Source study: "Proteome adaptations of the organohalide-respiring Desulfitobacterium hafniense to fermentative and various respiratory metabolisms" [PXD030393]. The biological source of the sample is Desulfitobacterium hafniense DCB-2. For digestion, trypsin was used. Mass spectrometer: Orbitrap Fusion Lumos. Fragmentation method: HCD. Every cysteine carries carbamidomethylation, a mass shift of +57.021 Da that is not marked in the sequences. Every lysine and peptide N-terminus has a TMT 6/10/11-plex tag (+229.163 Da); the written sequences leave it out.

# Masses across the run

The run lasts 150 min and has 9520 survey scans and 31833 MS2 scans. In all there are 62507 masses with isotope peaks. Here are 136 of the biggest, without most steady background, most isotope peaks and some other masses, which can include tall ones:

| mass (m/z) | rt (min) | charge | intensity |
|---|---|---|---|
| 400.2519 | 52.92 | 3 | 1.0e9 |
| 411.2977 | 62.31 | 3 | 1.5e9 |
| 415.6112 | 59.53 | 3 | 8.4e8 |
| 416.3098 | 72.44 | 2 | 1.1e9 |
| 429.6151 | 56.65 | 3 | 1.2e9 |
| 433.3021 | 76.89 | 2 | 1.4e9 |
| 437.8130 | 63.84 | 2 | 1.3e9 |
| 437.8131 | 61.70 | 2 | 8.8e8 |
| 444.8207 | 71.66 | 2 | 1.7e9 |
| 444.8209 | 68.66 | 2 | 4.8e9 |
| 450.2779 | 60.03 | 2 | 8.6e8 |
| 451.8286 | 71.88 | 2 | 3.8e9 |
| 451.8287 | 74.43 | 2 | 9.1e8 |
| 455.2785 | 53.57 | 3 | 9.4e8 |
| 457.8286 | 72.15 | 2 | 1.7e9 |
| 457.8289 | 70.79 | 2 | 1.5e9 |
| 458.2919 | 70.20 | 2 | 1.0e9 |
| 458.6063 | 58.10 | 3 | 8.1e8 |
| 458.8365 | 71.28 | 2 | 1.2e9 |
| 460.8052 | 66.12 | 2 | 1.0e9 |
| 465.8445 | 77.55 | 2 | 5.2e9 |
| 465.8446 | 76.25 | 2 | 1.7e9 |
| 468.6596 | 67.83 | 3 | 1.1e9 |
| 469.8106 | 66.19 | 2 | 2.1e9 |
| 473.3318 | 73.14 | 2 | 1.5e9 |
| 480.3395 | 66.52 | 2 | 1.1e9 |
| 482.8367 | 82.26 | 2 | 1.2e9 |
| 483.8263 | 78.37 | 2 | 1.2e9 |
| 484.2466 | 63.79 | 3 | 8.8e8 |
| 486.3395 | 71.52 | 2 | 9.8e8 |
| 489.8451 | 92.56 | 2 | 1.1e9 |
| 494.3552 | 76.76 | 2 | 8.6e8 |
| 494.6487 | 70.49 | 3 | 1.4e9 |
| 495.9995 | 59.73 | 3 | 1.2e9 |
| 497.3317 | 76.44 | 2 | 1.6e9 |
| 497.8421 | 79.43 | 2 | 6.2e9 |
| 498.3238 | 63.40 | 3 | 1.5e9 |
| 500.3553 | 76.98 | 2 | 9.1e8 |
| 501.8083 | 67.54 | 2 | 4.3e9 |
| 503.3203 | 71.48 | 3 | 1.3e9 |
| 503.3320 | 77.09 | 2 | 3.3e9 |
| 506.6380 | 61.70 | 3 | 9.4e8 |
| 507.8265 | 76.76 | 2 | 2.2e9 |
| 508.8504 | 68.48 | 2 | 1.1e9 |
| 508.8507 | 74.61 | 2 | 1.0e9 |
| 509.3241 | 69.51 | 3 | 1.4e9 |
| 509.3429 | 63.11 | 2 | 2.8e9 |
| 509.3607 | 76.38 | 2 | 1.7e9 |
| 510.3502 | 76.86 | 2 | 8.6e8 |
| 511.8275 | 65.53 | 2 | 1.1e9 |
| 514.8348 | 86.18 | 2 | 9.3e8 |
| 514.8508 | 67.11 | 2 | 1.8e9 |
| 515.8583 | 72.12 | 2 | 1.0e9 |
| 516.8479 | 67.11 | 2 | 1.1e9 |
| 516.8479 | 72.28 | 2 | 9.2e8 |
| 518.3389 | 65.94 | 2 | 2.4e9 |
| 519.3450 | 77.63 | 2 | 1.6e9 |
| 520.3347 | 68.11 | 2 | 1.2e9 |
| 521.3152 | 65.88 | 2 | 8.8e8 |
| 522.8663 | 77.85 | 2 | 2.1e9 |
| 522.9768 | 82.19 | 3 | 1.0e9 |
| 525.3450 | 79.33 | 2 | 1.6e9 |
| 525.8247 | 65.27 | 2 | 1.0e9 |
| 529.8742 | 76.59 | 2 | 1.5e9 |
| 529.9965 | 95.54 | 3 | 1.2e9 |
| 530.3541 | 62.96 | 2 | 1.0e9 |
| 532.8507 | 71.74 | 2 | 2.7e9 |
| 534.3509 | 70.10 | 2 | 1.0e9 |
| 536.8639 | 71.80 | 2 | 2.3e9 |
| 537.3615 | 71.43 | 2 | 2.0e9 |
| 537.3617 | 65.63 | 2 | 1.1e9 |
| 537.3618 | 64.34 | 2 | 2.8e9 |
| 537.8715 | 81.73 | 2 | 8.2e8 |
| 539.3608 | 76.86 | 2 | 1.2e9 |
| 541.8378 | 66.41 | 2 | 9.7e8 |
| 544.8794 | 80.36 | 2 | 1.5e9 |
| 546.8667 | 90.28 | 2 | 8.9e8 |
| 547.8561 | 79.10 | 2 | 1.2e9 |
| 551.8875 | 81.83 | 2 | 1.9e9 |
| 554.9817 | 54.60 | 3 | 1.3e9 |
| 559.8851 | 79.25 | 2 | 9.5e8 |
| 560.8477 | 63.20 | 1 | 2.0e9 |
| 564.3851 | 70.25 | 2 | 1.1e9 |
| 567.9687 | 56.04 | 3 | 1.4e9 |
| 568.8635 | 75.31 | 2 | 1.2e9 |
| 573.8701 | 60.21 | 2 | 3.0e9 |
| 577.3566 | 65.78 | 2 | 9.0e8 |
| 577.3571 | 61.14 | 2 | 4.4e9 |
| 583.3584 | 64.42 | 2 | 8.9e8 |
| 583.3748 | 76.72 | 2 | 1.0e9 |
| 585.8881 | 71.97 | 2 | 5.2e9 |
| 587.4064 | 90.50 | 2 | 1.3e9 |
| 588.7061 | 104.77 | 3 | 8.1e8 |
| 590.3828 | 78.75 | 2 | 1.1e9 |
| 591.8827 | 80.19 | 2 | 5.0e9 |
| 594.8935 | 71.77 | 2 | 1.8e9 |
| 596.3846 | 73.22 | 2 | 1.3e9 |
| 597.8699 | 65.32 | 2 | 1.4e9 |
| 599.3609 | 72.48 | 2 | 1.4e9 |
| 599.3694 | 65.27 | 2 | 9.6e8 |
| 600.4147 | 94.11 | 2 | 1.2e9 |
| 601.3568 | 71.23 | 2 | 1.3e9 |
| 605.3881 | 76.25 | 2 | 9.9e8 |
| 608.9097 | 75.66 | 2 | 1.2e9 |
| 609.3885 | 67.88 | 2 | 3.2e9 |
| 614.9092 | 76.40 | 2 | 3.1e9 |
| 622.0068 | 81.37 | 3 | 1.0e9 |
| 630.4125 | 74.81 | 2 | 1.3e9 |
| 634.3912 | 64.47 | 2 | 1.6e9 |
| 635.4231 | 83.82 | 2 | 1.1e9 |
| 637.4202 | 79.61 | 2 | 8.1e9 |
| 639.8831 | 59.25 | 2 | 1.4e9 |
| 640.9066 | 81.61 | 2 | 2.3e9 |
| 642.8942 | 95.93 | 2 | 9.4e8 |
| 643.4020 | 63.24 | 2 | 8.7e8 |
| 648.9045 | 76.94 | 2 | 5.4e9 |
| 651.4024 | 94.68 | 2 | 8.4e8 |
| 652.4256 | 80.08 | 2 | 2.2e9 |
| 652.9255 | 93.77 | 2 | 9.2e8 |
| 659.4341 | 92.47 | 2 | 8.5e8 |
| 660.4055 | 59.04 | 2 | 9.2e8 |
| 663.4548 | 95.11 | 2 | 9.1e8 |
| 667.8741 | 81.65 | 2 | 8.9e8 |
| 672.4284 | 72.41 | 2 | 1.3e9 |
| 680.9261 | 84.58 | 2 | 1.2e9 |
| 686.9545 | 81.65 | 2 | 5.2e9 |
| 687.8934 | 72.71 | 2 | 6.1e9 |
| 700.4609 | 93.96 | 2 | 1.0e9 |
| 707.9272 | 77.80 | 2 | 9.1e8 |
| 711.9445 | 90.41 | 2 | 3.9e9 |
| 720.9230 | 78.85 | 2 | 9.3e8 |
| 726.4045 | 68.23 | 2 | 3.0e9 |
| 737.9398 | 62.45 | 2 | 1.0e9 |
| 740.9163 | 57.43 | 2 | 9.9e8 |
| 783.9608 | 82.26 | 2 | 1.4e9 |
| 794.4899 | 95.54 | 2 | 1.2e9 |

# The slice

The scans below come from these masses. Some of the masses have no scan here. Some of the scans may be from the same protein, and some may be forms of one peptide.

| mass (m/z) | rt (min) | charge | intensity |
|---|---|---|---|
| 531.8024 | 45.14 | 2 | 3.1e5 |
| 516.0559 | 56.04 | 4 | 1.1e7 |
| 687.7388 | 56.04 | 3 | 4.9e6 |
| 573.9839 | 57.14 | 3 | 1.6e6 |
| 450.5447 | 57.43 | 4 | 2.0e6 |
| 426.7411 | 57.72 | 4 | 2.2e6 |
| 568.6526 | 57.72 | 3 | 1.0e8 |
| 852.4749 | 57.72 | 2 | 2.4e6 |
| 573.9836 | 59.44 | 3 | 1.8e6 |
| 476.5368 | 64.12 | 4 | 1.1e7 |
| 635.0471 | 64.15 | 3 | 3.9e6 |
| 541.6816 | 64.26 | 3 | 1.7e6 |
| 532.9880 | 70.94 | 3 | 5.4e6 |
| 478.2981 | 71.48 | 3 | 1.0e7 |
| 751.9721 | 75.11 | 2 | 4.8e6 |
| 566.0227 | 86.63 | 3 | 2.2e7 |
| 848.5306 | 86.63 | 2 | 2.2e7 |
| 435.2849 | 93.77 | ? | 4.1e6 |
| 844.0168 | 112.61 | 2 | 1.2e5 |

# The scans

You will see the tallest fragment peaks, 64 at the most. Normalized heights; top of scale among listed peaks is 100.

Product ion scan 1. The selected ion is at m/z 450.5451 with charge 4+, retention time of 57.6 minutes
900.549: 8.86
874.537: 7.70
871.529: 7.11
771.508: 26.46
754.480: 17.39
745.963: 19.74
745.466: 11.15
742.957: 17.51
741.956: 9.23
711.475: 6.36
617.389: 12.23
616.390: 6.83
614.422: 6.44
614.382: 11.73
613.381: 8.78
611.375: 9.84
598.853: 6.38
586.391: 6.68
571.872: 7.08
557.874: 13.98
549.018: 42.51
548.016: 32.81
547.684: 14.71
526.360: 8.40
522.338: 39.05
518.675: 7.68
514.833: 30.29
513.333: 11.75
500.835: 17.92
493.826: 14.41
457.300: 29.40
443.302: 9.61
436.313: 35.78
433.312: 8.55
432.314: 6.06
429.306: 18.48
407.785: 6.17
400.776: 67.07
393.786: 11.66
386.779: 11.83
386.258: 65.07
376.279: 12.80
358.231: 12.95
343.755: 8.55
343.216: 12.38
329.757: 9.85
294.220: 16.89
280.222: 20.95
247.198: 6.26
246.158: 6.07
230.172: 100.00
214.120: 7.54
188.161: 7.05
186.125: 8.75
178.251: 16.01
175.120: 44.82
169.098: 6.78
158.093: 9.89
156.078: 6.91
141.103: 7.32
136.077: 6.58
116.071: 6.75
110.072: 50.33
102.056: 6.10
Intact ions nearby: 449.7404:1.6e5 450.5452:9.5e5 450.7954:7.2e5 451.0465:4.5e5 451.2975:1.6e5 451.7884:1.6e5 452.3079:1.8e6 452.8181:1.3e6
ID: KVNVEPAKAR
Assignment confidence: 99%
Source protein: ATP-dependent RNA helicase CshA (Dhaf_3118, B8G080)
Marked peaks: 102.056 imm(E) | 158.093 y1-NH3 | 175.120 y1 | 230.172 tag ion | 246.158 y2 | 294.220 b1^2+ | 343.755 b2^2+ | 386.258 y5^2+ | 400.776 b3^2+ | 514.833 b5^2+ | 518.675 b8^3+ | 526.360 int(PAK) | 586.391 y3-NH3 | 754.480 y5-NH3 | 771.508 y5 | 900.549 y6

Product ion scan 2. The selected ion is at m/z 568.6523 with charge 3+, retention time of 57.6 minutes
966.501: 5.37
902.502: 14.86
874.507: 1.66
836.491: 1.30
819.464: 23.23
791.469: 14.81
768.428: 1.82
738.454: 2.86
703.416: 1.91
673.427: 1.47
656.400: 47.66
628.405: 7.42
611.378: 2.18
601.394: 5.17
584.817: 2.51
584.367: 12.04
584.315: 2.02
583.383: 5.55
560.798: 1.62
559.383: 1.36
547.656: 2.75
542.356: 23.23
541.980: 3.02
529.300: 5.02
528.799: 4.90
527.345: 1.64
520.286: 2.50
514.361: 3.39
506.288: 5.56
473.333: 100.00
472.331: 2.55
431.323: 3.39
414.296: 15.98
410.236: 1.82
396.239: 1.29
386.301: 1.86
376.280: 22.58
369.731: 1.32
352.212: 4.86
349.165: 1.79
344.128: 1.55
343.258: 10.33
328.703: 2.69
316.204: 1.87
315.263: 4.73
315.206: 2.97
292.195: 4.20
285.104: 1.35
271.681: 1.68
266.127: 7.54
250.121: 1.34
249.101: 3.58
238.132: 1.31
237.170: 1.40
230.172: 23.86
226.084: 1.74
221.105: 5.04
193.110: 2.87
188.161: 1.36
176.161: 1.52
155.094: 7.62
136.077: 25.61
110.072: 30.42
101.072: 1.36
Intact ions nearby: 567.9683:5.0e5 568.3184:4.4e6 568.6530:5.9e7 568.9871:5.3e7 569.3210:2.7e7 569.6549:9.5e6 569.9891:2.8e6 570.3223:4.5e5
ID: LAQNYM(+15.99)HQPK
Assignment confidence: 99%
Source protein: ATP-dependent RNA helicase CshA (Dhaf_3118, B8G080)
Marked peaks: 101.072 imm(Q) | 110.072 imm(H) | 136.077 imm(Y) | 230.172 tag ion | 237.170 y2^2+ | 238.132 int(HQ-CO) | 266.127 int(HQ) | 285.104 int(M(+15.99)H) | 315.263 a1 | 343.258 b1 | 369.731 y4^2+ | 376.280 y1 | 386.301 a2 | 414.296 b2 | 473.333 y2 | 514.361 a3 | 542.356 b3 | 583.383 y3-H2O | 584.367 y3-NH3 | 601.394 y3 | 628.405 a4 | 656.400 b4 | 738.454 y4 | 791.469 a5 | 819.464 b5 | 902.502 b6-CH4SO | 966.501 b6

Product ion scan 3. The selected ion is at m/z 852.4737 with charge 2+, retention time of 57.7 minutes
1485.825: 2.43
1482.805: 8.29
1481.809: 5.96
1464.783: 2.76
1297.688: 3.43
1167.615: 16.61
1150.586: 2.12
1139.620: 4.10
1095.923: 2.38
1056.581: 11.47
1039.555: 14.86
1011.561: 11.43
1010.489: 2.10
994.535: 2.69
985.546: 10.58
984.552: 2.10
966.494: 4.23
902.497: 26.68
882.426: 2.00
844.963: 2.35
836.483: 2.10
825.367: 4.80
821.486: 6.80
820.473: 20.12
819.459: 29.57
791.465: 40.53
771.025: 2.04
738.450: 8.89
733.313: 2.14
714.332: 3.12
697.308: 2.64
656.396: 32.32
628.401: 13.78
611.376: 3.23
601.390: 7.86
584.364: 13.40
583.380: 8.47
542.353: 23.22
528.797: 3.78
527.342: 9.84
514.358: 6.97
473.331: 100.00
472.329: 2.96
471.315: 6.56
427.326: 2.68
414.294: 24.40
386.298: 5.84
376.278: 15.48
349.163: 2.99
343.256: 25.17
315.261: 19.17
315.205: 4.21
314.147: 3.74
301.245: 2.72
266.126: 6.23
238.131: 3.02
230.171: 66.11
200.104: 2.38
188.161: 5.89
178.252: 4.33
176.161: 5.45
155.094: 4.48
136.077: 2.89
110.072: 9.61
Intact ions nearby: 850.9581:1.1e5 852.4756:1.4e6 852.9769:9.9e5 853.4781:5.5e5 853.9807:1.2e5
The same neutral mass as scan 2, at another charge and at about the same time. Recurring here: scan 2's b3, b4, b5, b6, y1, y2, y3 and y4.
ID: LAQNYM(+15.99)HQPK
Assignment confidence: 99%
Source protein: ATP-dependent RNA helicase CshA (Dhaf_3118, B8G080)
Marked peaks: 110.072 imm(H) | 136.077 imm(Y) | 200.104 int(AQ) | 230.171 tag ion | 238.131 int(HQ-CO) | 266.126 int(HQ) | 314.147 int(AQN) | 315.261 a1 | 343.256 b1 | 376.278 y1 | 386.298 a2 | 414.294 b2 | 473.331 y2 | 514.358 a3 | 542.353 b3 | 583.380 y3-H2O | 584.364 y3-NH3 | 601.390 y3 | 628.401 a4 | 656.396 b4 | 738.450 y4 | 791.465 a5 | 819.459 b5 | 820.473 precursor-CH4SO^2+ | 821.486 y5-CH4SO | 902.497 b6-CH4SO | 966.494 b6 | 984.552 y6-CH4SO | 1039.555 b7-CH4SO | 1167.615 b8-CH4SO | 1297.688 y9-CH4SO

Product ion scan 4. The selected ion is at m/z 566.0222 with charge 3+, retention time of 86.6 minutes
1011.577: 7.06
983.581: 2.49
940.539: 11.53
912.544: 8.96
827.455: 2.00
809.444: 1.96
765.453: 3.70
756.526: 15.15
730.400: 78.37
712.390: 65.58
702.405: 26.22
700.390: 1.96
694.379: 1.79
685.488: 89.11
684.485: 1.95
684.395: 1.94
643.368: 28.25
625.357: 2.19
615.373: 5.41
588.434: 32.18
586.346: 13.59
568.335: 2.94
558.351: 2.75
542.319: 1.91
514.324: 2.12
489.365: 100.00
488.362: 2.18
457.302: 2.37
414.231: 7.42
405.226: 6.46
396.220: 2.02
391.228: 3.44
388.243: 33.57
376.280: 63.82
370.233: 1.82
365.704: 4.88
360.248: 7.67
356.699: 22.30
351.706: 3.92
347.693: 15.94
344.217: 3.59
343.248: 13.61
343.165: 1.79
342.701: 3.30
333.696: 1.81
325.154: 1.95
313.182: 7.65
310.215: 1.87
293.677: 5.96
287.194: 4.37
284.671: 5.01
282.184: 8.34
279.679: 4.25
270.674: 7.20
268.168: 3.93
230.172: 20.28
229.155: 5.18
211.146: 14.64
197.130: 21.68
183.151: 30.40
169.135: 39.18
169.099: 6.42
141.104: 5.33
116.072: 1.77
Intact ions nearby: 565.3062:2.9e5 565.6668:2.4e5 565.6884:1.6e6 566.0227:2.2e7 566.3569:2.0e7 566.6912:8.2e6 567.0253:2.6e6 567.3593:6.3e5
ID: GTPTGSPIAPVIK
Assignment confidence: 99%
Source protein: Altronate dehydratase (Dhaf_3275, B8G2E3)
Marked peaks: 141.104 int(AP-CO) | 169.099 int(AP) | 169.135 int(PV-CO) | 183.151 int(PI-CO) | 197.130 int(PV) | 211.146 int(PI) | 230.172 tag ion | 268.168 int(APV) | 282.184 int(PIA) | 287.194 b1 | 310.215 int(PVI) | 343.165 int(PTGS) | 343.248 y4^2+ | 360.248 a2 | 370.233 b2-H2O | 376.280 y1 | 388.243 b2 | 457.302 a3 | 489.365 y2 | 558.351 a4 | 568.335 b4-H2O | 586.346 b4 | 588.434 y3 | 615.373 a5 | 625.357 b5-H2O | 643.368 b5 | 685.488 y4 | 702.405 a6 | 712.390 b6-H2O | 730.400 b6 | 756.526 y5 | 809.444 b7-H2O | 827.455 b7 | 912.544 a8 | 940.539 b8 | 983.581 a9 | 1011.577 b9

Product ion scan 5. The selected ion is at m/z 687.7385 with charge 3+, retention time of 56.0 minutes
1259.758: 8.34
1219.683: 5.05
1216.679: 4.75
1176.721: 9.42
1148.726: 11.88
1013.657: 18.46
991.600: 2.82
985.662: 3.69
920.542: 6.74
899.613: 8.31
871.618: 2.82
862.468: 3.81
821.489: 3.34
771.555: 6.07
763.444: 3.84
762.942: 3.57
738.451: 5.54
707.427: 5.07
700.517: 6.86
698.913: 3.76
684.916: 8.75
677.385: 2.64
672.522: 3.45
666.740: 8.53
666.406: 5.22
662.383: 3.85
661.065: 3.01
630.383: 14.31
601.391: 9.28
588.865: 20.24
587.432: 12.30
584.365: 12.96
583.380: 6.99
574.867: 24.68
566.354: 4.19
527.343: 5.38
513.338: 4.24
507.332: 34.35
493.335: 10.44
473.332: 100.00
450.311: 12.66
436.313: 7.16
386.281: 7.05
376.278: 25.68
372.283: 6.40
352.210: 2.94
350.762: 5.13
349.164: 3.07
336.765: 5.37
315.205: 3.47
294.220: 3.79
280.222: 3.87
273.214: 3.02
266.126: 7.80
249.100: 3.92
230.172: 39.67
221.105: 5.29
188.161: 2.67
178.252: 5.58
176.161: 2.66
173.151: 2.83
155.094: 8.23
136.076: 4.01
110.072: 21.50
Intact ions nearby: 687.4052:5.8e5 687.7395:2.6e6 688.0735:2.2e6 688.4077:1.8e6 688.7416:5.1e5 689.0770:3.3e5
Relative to scan 2, the neutral mass is about 357.26 Da heavier. The peaks in common include scan 2's y1, y2, y3 and y4. Shifted by that mass: scan 2's b1 to 700.517 (b2 here), b2 to 771.555 (b3 here), b3 to 899.613 (b4 here), b4 to 1013.657 (b5 here), b5 to 1176.721 (b6 here).
ID: KLAQNYM(+15.99)HQPK
Assignment confidence: 99%
Source protein: ATP-dependent RNA helicase CshA (Dhaf_3118, B8G080)
Marked peaks: 110.072 imm(H) | 136.076 imm(Y) | 230.172 tag ion | 266.126 int(HQ) | 294.220 b1^2+ | 350.762 b2^2+ | 376.278 y1 | 386.281 b3^2+ | 450.311 b4^2+ | 473.332 y2 | 507.332 b5^2+ | 583.380 y3-H2O | 584.365 y3-NH3 | 587.432 b1 | 588.865 b6^2+ | 601.391 y3 | 662.383 b7^2+ | 666.406 precursor-CH4SO^3+ | 666.740 precursor-CH4SO^3+ M+1 | 672.522 a2 | 700.517 b2 | 738.451 y4 | 771.555 b3 | 821.489 y5-CH4SO | 871.618 a4 | 899.613 b4 | 985.662 a5 | 1013.657 b5 | 1148.726 a6 | 1176.721 b6 | 1259.758 b7-CH4SO

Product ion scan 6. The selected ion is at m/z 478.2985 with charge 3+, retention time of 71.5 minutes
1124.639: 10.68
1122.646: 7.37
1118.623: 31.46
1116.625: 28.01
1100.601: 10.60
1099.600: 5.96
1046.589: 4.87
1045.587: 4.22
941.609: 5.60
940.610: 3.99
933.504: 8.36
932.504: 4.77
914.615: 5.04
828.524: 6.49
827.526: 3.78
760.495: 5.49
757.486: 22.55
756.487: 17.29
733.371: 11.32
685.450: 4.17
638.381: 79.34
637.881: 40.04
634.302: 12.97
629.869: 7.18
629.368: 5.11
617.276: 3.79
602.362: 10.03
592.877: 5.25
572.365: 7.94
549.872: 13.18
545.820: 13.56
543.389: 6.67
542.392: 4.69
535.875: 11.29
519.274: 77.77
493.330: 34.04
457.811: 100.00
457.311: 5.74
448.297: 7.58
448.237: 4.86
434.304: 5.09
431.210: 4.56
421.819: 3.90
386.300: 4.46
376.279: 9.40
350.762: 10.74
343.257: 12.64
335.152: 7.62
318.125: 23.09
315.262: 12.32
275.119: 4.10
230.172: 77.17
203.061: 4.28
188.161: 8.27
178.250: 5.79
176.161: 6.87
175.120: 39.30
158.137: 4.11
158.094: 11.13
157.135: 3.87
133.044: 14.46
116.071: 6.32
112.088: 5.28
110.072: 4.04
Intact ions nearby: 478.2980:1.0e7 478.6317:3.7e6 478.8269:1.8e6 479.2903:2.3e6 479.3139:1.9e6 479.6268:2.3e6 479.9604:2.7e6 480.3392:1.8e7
ID: IKVDALCR
Assignment confidence: 99%
Source protein: ATP-dependent RNA helicase CshA (Dhaf_3118, B8G080)
Marked peaks: 112.088 imm(R-NH3) | 133.044 imm(C(cam)) | 158.094 y1-NH3 | 175.120 y1 | 230.172 tag ion | 315.262 a1 | 318.125 y2-NH3 | 335.152 y2 | 343.257 b1 | 350.762 b2^2+ | 431.210 y3-NH3 | 448.237 y3 | 457.811 b4^2+ | 493.330 b5^2+ | 519.274 y4 | 545.820 y7^2+ | 549.872 b6^2+ | 572.365 int(KVD) | 617.276 y5-NH3 | 634.302 y5 | 733.371 y6 | 914.615 b4

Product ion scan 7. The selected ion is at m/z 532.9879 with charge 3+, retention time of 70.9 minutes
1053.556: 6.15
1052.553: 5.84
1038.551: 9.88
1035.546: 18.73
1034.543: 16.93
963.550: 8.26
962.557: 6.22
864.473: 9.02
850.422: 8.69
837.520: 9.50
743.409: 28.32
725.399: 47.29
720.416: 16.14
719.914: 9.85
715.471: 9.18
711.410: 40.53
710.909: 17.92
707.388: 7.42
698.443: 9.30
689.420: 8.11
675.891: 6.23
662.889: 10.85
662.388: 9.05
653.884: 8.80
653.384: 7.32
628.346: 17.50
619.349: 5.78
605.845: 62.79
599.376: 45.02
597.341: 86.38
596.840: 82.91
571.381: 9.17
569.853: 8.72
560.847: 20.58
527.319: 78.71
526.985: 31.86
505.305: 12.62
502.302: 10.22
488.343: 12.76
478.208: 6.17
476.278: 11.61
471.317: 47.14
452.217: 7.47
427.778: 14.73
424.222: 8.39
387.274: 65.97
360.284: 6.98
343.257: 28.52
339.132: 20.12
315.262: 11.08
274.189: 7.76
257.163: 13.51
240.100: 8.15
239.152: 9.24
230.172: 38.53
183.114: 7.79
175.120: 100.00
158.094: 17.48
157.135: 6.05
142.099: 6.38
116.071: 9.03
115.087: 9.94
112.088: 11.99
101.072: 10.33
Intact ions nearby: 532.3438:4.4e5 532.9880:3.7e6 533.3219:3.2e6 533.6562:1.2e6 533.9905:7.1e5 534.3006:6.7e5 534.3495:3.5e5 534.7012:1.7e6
ID: LQQVRP(+15.99)QDIVR
Assignment confidence: 70%
Source protein: ATP-dependent RNA helicase CshA (Dhaf_3118, B8G080), if the peptide is right
Marked peaks: 101.072 imm(Q) | 112.088 imm(R-NH3) | 158.094 y1-NH3 | 175.120 y1 | 230.172 tag ion | 257.163 y2-NH3 | 274.189 y2 | 315.262 a1 | 343.257 b1 | 387.274 y3 | 427.778 b5^2+ | 471.317 b2 | 502.302 y4 | 526.985 precursor-H2O^3+ | 571.381 a3 | 596.840 b8-H2O^2+ | 597.341 b8-H2O^2+ M+1 | 599.376 b3 | 605.845 b8^2+ | 653.384 b9-H2O^2+ | 653.884 b9-H2O^2+ M+1 | 662.388 b9^2+ | 662.889 b9^2+ M+1 | 698.443 b4 | 725.399 y6-H2O | 743.409 y6 | 837.520 b5-NH3

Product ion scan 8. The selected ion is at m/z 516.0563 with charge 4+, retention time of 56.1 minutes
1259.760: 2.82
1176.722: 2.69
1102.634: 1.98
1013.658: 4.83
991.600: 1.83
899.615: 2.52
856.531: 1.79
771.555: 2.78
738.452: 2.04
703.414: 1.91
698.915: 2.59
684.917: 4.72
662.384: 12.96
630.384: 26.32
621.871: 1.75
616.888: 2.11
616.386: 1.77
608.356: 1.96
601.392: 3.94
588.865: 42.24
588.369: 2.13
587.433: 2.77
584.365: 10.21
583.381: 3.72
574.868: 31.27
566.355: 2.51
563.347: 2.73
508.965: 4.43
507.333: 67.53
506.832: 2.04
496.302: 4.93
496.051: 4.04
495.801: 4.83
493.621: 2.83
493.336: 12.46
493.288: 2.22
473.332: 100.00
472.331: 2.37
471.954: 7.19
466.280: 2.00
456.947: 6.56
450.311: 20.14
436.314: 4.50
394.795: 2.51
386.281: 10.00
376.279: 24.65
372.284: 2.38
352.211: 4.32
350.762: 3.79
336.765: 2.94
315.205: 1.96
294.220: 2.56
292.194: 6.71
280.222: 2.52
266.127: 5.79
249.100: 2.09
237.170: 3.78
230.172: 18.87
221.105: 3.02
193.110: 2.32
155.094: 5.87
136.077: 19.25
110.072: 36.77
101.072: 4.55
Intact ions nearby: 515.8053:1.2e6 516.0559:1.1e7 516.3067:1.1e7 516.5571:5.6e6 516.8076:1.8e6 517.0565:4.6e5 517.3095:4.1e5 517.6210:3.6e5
The same neutral mass as scan 5, at another charge and at about the same time. Shared peaks include that scan's b5^2+, b6, b6^2+, b7^2+, y1, y2, y3 and y4.
ID: KLAQNYM(+15.99)HQPK
Assignment confidence: 99%
Source protein: ATP-dependent RNA helicase CshA (Dhaf_3118, B8G080)
Marked peaks: 101.072 imm(Q) | 110.072 imm(H) | 136.077 imm(Y) | 230.172 tag ion | 237.170 y2^2+ | 266.127 int(HQ) | 294.220 b1^2+ | 350.762 b2^2+ | 376.279 y1 | 386.281 b3^2+ | 450.311 b4^2+ | 473.332 y2 | 507.333 b5^2+ | 583.381 y3-H2O | 584.365 y3-NH3 | 587.433 b1 | 588.865 b6^2+ | 601.392 y3 | 662.384 b7^2+ | 738.452 y4 | 771.555 b3 | 899.615 b4 | 1013.658 b5 | 1176.722 b6 | 1259.760 b7-CH4SO

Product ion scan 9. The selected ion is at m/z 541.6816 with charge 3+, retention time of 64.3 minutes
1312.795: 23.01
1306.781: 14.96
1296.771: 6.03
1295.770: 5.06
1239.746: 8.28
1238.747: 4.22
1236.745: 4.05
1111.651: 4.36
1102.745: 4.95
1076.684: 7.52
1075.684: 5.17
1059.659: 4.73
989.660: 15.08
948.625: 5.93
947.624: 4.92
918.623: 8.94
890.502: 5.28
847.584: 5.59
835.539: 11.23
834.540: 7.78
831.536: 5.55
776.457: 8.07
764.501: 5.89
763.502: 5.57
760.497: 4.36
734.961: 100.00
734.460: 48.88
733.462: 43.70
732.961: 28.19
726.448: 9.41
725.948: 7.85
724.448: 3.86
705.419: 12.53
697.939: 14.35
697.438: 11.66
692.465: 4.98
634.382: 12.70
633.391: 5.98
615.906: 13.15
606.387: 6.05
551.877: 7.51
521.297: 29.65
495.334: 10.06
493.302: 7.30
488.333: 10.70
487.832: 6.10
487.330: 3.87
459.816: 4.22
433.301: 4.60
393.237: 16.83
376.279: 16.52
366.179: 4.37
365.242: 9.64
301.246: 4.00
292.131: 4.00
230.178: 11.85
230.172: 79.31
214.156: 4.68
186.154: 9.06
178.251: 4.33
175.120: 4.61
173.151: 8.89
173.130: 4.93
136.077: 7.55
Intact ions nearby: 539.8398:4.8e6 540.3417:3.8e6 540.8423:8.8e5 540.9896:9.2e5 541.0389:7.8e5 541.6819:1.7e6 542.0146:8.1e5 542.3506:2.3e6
ID: YQIAANKK
Assignment confidence: 99%
Source protein: Extracellular solute-binding protein family 5 (Dhaf_0337, B8G0Y5)
Marked peaks: 136.077 imm(Y) | 230.172 tag ion | 365.242 a1 | 376.279 y1 | 393.237 b1 | 459.816 y4^2+ | 493.302 a2 | 495.334 y5^2+ | 521.297 b2 | 551.877 y6^2+ | 606.387 a3 | 615.906 y7^2+ | 634.382 b3 | 705.419 b4 | 776.457 b5 | 847.584 y3 | 890.502 b6 | 918.623 y4 | 989.660 y5 | 1102.745 y6

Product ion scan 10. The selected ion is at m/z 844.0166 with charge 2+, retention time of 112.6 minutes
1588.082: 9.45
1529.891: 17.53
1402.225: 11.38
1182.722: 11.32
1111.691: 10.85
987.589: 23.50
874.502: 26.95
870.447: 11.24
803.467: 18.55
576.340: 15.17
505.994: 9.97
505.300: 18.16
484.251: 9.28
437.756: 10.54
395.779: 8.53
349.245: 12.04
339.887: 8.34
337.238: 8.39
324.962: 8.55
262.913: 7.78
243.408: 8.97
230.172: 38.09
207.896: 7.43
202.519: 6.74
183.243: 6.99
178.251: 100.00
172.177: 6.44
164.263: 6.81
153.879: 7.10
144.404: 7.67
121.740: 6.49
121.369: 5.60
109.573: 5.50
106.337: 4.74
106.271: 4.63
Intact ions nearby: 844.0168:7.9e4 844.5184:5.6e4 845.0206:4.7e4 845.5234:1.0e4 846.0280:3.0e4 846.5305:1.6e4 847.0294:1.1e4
ID: FQAVQALILTPTR
Assignment confidence: 90%
Source protein: ATP-dependent RNA helicase CshA (Dhaf_3118, B8G080)
Marked peaks: 230.172 tag ion | 349.245 a1 | 505.300 b2 | 576.340 b3 | 803.467 b5 | 874.502 b6 | 987.589 b7 | 1111.691 y10 | 1182.722 y11

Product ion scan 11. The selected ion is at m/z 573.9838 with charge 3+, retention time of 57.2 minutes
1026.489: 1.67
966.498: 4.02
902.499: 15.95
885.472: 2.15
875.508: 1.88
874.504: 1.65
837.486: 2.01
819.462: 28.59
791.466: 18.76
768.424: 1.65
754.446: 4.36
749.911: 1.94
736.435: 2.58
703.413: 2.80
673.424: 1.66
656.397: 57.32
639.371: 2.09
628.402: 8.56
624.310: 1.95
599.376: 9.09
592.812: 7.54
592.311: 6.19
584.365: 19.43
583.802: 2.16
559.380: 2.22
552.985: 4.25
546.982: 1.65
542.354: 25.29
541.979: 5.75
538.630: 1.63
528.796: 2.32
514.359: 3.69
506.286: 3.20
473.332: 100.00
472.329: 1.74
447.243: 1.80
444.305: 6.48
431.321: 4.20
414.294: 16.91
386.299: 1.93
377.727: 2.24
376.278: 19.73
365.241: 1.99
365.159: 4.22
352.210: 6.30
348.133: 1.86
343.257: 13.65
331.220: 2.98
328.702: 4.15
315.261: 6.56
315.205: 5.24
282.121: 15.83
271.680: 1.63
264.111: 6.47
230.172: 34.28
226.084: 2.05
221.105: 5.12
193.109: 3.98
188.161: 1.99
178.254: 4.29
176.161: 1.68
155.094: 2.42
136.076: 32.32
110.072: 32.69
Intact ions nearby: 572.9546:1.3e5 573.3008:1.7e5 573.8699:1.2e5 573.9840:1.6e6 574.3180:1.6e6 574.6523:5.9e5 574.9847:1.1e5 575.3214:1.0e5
Compared with scan 2, the neutral mass is about 15.99 Da heavier. Recurring here: scan 2's b1, b2, b3, b4, b5, b6, y1 and y2. Shifted by that mass, divided by the ion's charge: scan 2's y4 to 754.446, y4^2+ to 377.727.
ID: LAQNYM(+15.99)H(+15.99)QPK
Assignment confidence: 75%
Source protein: ATP-dependent RNA helicase CshA (Dhaf_3118, B8G080), if the peptide is right
Marked peaks: 110.072 imm(H) | 136.076 imm(Y) | 230.172 tag ion | 282.121 int(H(+15.99)Q) | 315.261 a1 | 343.257 b1 | 376.278 y1 | 377.727 y4^2+ | 386.299 a2 | 414.294 b2 | 473.332 y2 | 514.359 a3 | 542.354 b3 | 584.365 y3-NH3 | 624.310 b8^2+ | 628.402 a4 | 639.371 b4-NH3 | 656.397 b4 | 736.435 y4-H2O | 754.446 y4 | 791.466 a5 | 819.462 b5 | 837.486 y5-CH4SO | 902.499 b6-CH4SO | 966.498 b6

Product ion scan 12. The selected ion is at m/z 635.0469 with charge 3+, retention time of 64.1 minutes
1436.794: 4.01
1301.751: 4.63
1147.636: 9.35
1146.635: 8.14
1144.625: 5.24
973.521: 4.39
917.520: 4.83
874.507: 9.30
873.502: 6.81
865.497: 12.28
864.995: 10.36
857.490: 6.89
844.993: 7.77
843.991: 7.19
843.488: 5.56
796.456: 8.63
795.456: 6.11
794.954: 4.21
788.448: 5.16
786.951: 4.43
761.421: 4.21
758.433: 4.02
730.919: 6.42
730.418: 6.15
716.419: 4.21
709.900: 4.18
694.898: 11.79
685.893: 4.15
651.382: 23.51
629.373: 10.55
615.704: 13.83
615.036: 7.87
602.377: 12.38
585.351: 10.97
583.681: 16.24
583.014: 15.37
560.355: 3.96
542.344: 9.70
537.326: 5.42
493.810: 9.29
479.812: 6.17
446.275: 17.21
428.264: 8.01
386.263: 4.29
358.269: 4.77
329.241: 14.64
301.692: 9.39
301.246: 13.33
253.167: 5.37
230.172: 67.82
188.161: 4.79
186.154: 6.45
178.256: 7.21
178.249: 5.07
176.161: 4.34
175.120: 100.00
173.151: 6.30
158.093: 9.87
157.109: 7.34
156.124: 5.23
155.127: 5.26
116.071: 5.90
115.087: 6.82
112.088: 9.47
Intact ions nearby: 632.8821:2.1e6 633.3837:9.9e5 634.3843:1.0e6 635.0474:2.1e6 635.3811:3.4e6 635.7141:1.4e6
ID: VGKNESLDSALRR
Assignment confidence: 99%
Source protein: Small ribosomal subunit protein bS21 (rpsU, B8FUM7)
Marked peaks: 112.088 imm(R-NH3) | 157.109 y1-H2O | 158.093 y1-NH3 | 175.120 y1 | 230.172 tag ion | 301.246 a1 | 301.692 y5^2+ | 329.241 b1 | 358.269 a2 | 386.263 b2 | 428.264 int(SALR) | 493.810 b5^2+ | 537.326 b6^2+ | 585.351 y5-NH3 | 602.377 y5 | 629.373 precursor-NH3^3+ | 651.382 b8^2+ | 685.893 b9-H2O^2+ | 694.898 b9^2+ | 730.418 b10^2+ | 730.919 b10^2+ M+1 | 917.520 y8 | 1301.751 b8

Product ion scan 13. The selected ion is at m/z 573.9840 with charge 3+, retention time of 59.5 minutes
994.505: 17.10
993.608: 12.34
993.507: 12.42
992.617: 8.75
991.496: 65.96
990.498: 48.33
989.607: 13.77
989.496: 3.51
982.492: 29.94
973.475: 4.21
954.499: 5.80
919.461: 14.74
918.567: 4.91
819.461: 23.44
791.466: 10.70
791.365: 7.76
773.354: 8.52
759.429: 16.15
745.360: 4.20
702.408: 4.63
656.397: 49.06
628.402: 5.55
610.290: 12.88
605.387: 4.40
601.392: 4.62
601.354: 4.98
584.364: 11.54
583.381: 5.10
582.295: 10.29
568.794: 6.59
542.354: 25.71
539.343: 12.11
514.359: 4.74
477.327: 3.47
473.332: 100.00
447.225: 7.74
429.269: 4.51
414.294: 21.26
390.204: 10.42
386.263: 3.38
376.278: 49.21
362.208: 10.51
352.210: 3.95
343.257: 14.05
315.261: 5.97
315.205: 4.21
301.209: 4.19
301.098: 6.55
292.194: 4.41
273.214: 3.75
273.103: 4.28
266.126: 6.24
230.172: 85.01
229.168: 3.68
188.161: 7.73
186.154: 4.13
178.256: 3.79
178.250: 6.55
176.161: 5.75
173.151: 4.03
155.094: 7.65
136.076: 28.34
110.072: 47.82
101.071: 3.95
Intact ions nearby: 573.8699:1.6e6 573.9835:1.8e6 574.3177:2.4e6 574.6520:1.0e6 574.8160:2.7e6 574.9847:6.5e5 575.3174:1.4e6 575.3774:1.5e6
Relative to scan 2, this peptide measures about 16.00 Da heavier. The peaks in common include that scan's b1, b2, b3, b4, b5, y1, y2 and y3. Moved by the same mass: that scan's b6 to 982.492.
ID: LAQNYM(+31.99)HQPK
Assignment confidence: 90%
Source protein: ATP-dependent RNA helicase CshA (Dhaf_3118, B8G080)
Marked peaks: 101.071 imm(Q) | 110.072 imm(H) | 136.076 imm(Y) | 230.172 tag ion | 266.126 int(HQ) | 273.103 int(M(+31.99)H-CO) | 301.098 int(M(+31.99)H) | 315.261 a1 | 343.257 b1 | 376.278 y1 | 414.294 b2 | 473.332 y2 | 514.359 a3 | 542.354 b3 | 583.381 y3-H2O | 584.364 y3-NH3 | 601.392 y3 | 628.402 a4 | 656.397 b4 | 791.466 a5 | 819.461 b5 | 954.499 a6 | 982.492 b6

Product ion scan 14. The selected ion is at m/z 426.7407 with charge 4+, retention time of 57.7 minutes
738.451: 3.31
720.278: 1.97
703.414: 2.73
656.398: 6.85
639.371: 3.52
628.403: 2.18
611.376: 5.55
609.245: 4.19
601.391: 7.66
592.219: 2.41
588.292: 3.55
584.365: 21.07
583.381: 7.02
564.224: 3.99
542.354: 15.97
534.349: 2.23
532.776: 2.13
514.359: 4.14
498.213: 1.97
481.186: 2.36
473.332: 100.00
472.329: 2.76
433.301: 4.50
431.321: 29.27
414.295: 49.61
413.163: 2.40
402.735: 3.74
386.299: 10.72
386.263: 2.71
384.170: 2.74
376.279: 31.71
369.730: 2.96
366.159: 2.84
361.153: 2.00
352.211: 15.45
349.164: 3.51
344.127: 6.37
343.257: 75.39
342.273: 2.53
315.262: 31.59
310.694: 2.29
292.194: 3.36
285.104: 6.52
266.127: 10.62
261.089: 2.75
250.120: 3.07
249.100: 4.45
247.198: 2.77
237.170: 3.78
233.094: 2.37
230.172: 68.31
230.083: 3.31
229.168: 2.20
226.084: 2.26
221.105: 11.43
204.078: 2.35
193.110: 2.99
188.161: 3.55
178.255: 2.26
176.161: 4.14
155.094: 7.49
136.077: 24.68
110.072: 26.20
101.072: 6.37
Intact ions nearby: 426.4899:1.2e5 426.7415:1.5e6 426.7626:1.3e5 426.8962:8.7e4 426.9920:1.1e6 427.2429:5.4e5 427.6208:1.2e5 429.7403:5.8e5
Same neutral mass as scan 3, in a different charge state and at about the same time. Recurring here: that scan's b1, b2, b3, b4, y1, y2, y3 and y4.
ID: LAQNYM(+15.99)HQPK
Assignment confidence: 99%
Source protein: ATP-dependent RNA helicase CshA (Dhaf_3118, B8G080)
Marked peaks: 101.072 imm(Q) | 110.072 imm(H) | 136.077 imm(Y) | 230.172 tag ion | 237.170 y2^2+ | 266.127 int(HQ) | 285.104 int(M(+15.99)H) | 315.262 a1 | 343.257 b1 | 369.730 y4^2+ | 376.279 y1 | 386.299 a2 | 413.163 int(M(+15.99)HQ) | 414.295 b2 | 473.332 y2 | 514.359 a3 | 542.354 b3 | 583.381 y3-H2O | 584.365 y3-NH3 | 601.391 y3 | 628.403 a4 | 639.371 b4-NH3 | 656.398 b4 | 738.451 y4

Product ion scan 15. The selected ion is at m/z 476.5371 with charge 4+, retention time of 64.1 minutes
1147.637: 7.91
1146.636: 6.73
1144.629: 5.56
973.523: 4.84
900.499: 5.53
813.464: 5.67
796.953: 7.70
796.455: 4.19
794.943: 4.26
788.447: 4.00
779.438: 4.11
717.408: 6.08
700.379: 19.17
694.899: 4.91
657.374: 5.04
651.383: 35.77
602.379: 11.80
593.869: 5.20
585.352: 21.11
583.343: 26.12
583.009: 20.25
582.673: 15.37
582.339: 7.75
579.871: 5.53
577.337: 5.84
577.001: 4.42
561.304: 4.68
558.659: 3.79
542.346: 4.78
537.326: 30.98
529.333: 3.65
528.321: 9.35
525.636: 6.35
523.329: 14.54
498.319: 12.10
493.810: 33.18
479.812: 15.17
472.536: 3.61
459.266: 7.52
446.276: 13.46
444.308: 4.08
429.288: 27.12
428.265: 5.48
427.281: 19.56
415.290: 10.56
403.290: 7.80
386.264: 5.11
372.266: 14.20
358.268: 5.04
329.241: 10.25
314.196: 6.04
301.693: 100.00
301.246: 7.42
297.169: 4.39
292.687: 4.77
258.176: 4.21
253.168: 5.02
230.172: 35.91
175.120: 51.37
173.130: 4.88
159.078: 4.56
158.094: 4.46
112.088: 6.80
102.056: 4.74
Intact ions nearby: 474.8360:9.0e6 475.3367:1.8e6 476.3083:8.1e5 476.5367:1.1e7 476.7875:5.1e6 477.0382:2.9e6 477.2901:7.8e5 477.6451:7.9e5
The same neutral mass as scan 12, at another charge and at about the same time. The peaks in common include scan 12's b2, b5^2+, b6^2+, b8^2+, b9^2+, y1, y5 and y5^2+.
ID: VGKNESLDSALRR
Assignment confidence: 99%
Source protein: Small ribosomal subunit protein bS21 (rpsU, B8FUM7)
Marked peaks: 102.056 imm(E) | 112.088 imm(R-NH3) | 158.094 y1-NH3 | 159.078 int(SA) | 175.120 y1 | 230.172 tag ion | 258.176 y4^2+ | 292.687 y5-H2O^2+ | 301.246 a1 | 301.693 y5^2+ | 314.196 y2-NH3 | 329.241 b1 | 358.268 a2 | 372.266 b3^2+ | 386.264 b2 | 415.290 int(GK) | 427.281 y3-NH3 | 428.265 int(SALR) | 429.288 b4^2+ | 444.308 y3 | 459.266 y8^2+ | 493.810 b5^2+ | 498.319 y4-NH3 | 525.636 y12^3+ | 528.321 b6-H2O^2+ | 529.333 int(GKN) | 537.326 b6^2+ | 585.352 y5-NH3 | 593.869 b7^2+ | 602.379 y5 | 651.383 b8^2+ | 694.899 b9^2+ | 700.379 y6-NH3 | 717.408 y6 | 779.438 y12-NH3^2+ | 813.464 y7-NH3 | 900.499 y8-NH3

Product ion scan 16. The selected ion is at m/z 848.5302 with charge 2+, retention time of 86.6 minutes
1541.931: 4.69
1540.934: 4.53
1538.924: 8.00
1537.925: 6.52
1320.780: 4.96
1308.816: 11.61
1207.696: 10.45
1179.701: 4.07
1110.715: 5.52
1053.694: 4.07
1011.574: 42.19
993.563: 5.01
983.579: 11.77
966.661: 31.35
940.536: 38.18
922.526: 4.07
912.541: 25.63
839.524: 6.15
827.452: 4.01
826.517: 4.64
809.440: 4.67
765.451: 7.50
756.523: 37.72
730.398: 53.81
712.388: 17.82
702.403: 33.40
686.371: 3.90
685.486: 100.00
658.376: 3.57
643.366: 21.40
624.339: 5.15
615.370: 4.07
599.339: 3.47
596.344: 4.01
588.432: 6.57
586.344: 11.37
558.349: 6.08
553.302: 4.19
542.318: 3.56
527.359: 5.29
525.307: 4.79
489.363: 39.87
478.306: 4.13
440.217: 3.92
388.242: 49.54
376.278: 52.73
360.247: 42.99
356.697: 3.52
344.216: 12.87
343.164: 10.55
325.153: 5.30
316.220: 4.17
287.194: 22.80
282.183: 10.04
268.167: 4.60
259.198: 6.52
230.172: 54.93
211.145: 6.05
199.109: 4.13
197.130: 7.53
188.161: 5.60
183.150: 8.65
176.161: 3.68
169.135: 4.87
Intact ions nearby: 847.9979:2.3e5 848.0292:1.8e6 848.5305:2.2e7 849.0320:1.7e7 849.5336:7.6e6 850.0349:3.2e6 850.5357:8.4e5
Same neutral mass as scan 4, in a different charge state and at about the same time. Recurring here: that scan's b7, b8, b9, y1, y2, y3, y4 and y5.
ID: GTPTGSPIAPVIK
Assignment confidence: 99%
Source protein: Altronate dehydratase (Dhaf_3275, B8G2E3)
Marked peaks: 169.135 int(PV-CO) | 183.150 int(PI-CO) | 197.130 int(PV) | 199.109 int(TP) | 211.145 int(PI) | 230.172 tag ion | 259.198 a1 | 268.167 int(APV) | 282.183 int(PIA) | 287.194 b1 | 343.164 int(PTGS) | 360.247 a2 | 376.278 y1 | 388.242 b2 | 440.217 int(PTGSP) | 478.306 int(PIAPV) | 489.363 y2 | 553.302 int(PTGSPI) | 558.349 a4 | 586.344 b4 | 588.432 y3 | 615.370 a5 | 643.366 b5 | 685.486 y4 | 702.403 a6 | 712.388 b6-H2O | 730.398 b6 | 756.523 y5 | 809.440 b7-H2O | 827.452 b7 | 839.524 precursor-H2O^2+ | 912.541 a8 | 922.526 b8-H2O | 940.536 b8 | 966.661 y7 | 983.579 a9 | 993.563 b9-H2O | 1011.574 b9 | 1053.694 y8 | 1110.715 y9 | 1179.701 a11 | 1207.696 b11 | 1308.816 y11 | 1320.780 b12

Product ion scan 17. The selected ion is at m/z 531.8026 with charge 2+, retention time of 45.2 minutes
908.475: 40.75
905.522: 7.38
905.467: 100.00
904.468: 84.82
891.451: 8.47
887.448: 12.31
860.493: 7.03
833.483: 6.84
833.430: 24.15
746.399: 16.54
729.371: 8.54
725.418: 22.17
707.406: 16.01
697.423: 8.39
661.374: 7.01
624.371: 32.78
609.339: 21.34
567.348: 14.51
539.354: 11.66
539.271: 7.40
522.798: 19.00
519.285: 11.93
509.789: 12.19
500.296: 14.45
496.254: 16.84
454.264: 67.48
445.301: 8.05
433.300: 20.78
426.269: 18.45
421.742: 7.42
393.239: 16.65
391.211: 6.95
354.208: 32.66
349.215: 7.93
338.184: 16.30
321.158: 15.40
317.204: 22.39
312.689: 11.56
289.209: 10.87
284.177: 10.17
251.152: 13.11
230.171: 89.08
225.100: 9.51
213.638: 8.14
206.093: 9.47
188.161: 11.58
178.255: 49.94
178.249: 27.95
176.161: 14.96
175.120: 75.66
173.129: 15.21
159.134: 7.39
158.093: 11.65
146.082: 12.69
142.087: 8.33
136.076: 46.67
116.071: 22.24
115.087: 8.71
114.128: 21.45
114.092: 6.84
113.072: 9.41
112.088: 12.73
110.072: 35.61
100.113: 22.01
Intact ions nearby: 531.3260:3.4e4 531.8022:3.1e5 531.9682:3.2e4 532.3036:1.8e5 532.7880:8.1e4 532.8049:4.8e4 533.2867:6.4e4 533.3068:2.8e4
ID: SHLGTYR
Assignment confidence: 99%
Source protein: ATP-dependent RNA helicase CshA (Dhaf_3118, B8G080)
Marked peaks: 110.072 imm(H) | 112.088 imm(R-NH3) | 136.076 imm(Y) | 158.093 y1-NH3 | 175.120 y1 | 230.171 tag ion | 251.152 int(HL) | 289.209 a1 | 312.689 b4^2+ | 317.204 b1 | 321.158 y2-NH3 | 338.184 y2 | 354.208 b5-H2O^2+ | 426.269 a2 | 454.264 b2 | 496.254 y4 | 522.798 precursor-H2O^2+ | 539.354 a3 | 567.348 b3 | 609.339 y5 | 624.371 b4 | 697.423 a5 | 707.406 b5-H2O | 725.418 b5 | 729.371 y6-NH3 | 746.399 y6

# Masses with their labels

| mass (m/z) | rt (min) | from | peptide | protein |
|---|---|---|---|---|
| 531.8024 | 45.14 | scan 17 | SHLGTYR | ATP-dependent RNA helicase CshA (B8G080) |
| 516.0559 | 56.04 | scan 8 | KLAQNYM(+15.99)HQPK | ATP-dependent RNA helicase CshA (B8G080) |
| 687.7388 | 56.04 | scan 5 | KLAQNYM(+15.99)HQPK | ATP-dependent RNA helicase CshA (B8G080) |
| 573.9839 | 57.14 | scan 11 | LAQNYM(+15.99)H(+15.99)QPK (uncertain) | ATP-dependent RNA helicase CshA (B8G080), if the peptide is right |
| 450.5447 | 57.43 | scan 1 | KVNVEPAKAR | ATP-dependent RNA helicase CshA (B8G080) |
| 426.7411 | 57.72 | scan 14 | LAQNYM(+15.99)HQPK | ATP-dependent RNA helicase CshA (B8G080) |
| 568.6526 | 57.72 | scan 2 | LAQNYM(+15.99)HQPK | ATP-dependent RNA helicase CshA (B8G080) |
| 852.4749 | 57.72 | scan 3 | LAQNYM(+15.99)HQPK | ATP-dependent RNA helicase CshA (B8G080) |
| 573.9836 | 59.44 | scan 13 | LAQNYM(+31.99)HQPK | ATP-dependent RNA helicase CshA (B8G080) |
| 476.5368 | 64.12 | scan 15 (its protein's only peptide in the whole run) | VGKNESLDSALRR | rpsU (rests on one peptide) |
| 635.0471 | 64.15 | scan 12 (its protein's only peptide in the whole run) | VGKNESLDSALRR | rpsU (rests on one peptide) |
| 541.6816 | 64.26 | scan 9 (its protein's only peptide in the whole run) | YQIAANKK | Extracellular solute-binding protein family 5 (B8G0Y5) (rests on one peptide) |
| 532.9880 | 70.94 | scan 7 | LQQVRP(+15.99)QDIVR (uncertain) | ATP-dependent RNA helicase CshA (B8G080), if the peptide is right |
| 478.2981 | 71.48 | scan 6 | IKVDALCR | ATP-dependent RNA helicase CshA (B8G080) |
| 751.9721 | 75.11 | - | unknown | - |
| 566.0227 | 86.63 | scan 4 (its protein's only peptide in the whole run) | GTPTGSPIAPVIK | Altronate dehydratase (B8G2E3) (rests on one peptide) |
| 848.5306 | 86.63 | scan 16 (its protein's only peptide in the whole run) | GTPTGSPIAPVIK | Altronate dehydratase (B8G2E3) (rests on one peptide) |
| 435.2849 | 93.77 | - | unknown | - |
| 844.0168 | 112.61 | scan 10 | FQAVQALILTPTR | ATP-dependent RNA helicase CshA (B8G080) |

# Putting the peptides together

- Scans 1, 2, 3, 5, 6, 8, 10, 13, 14 and 17: 6 peptides of ATP-dependent RNA helicase CshA (Dhaf_3118, B8G080). These scans cover residues 73-85, 197-207, 232-239, 399-405 and 521-530 of its 530 residues. Scans 7 and 11 may belong here too.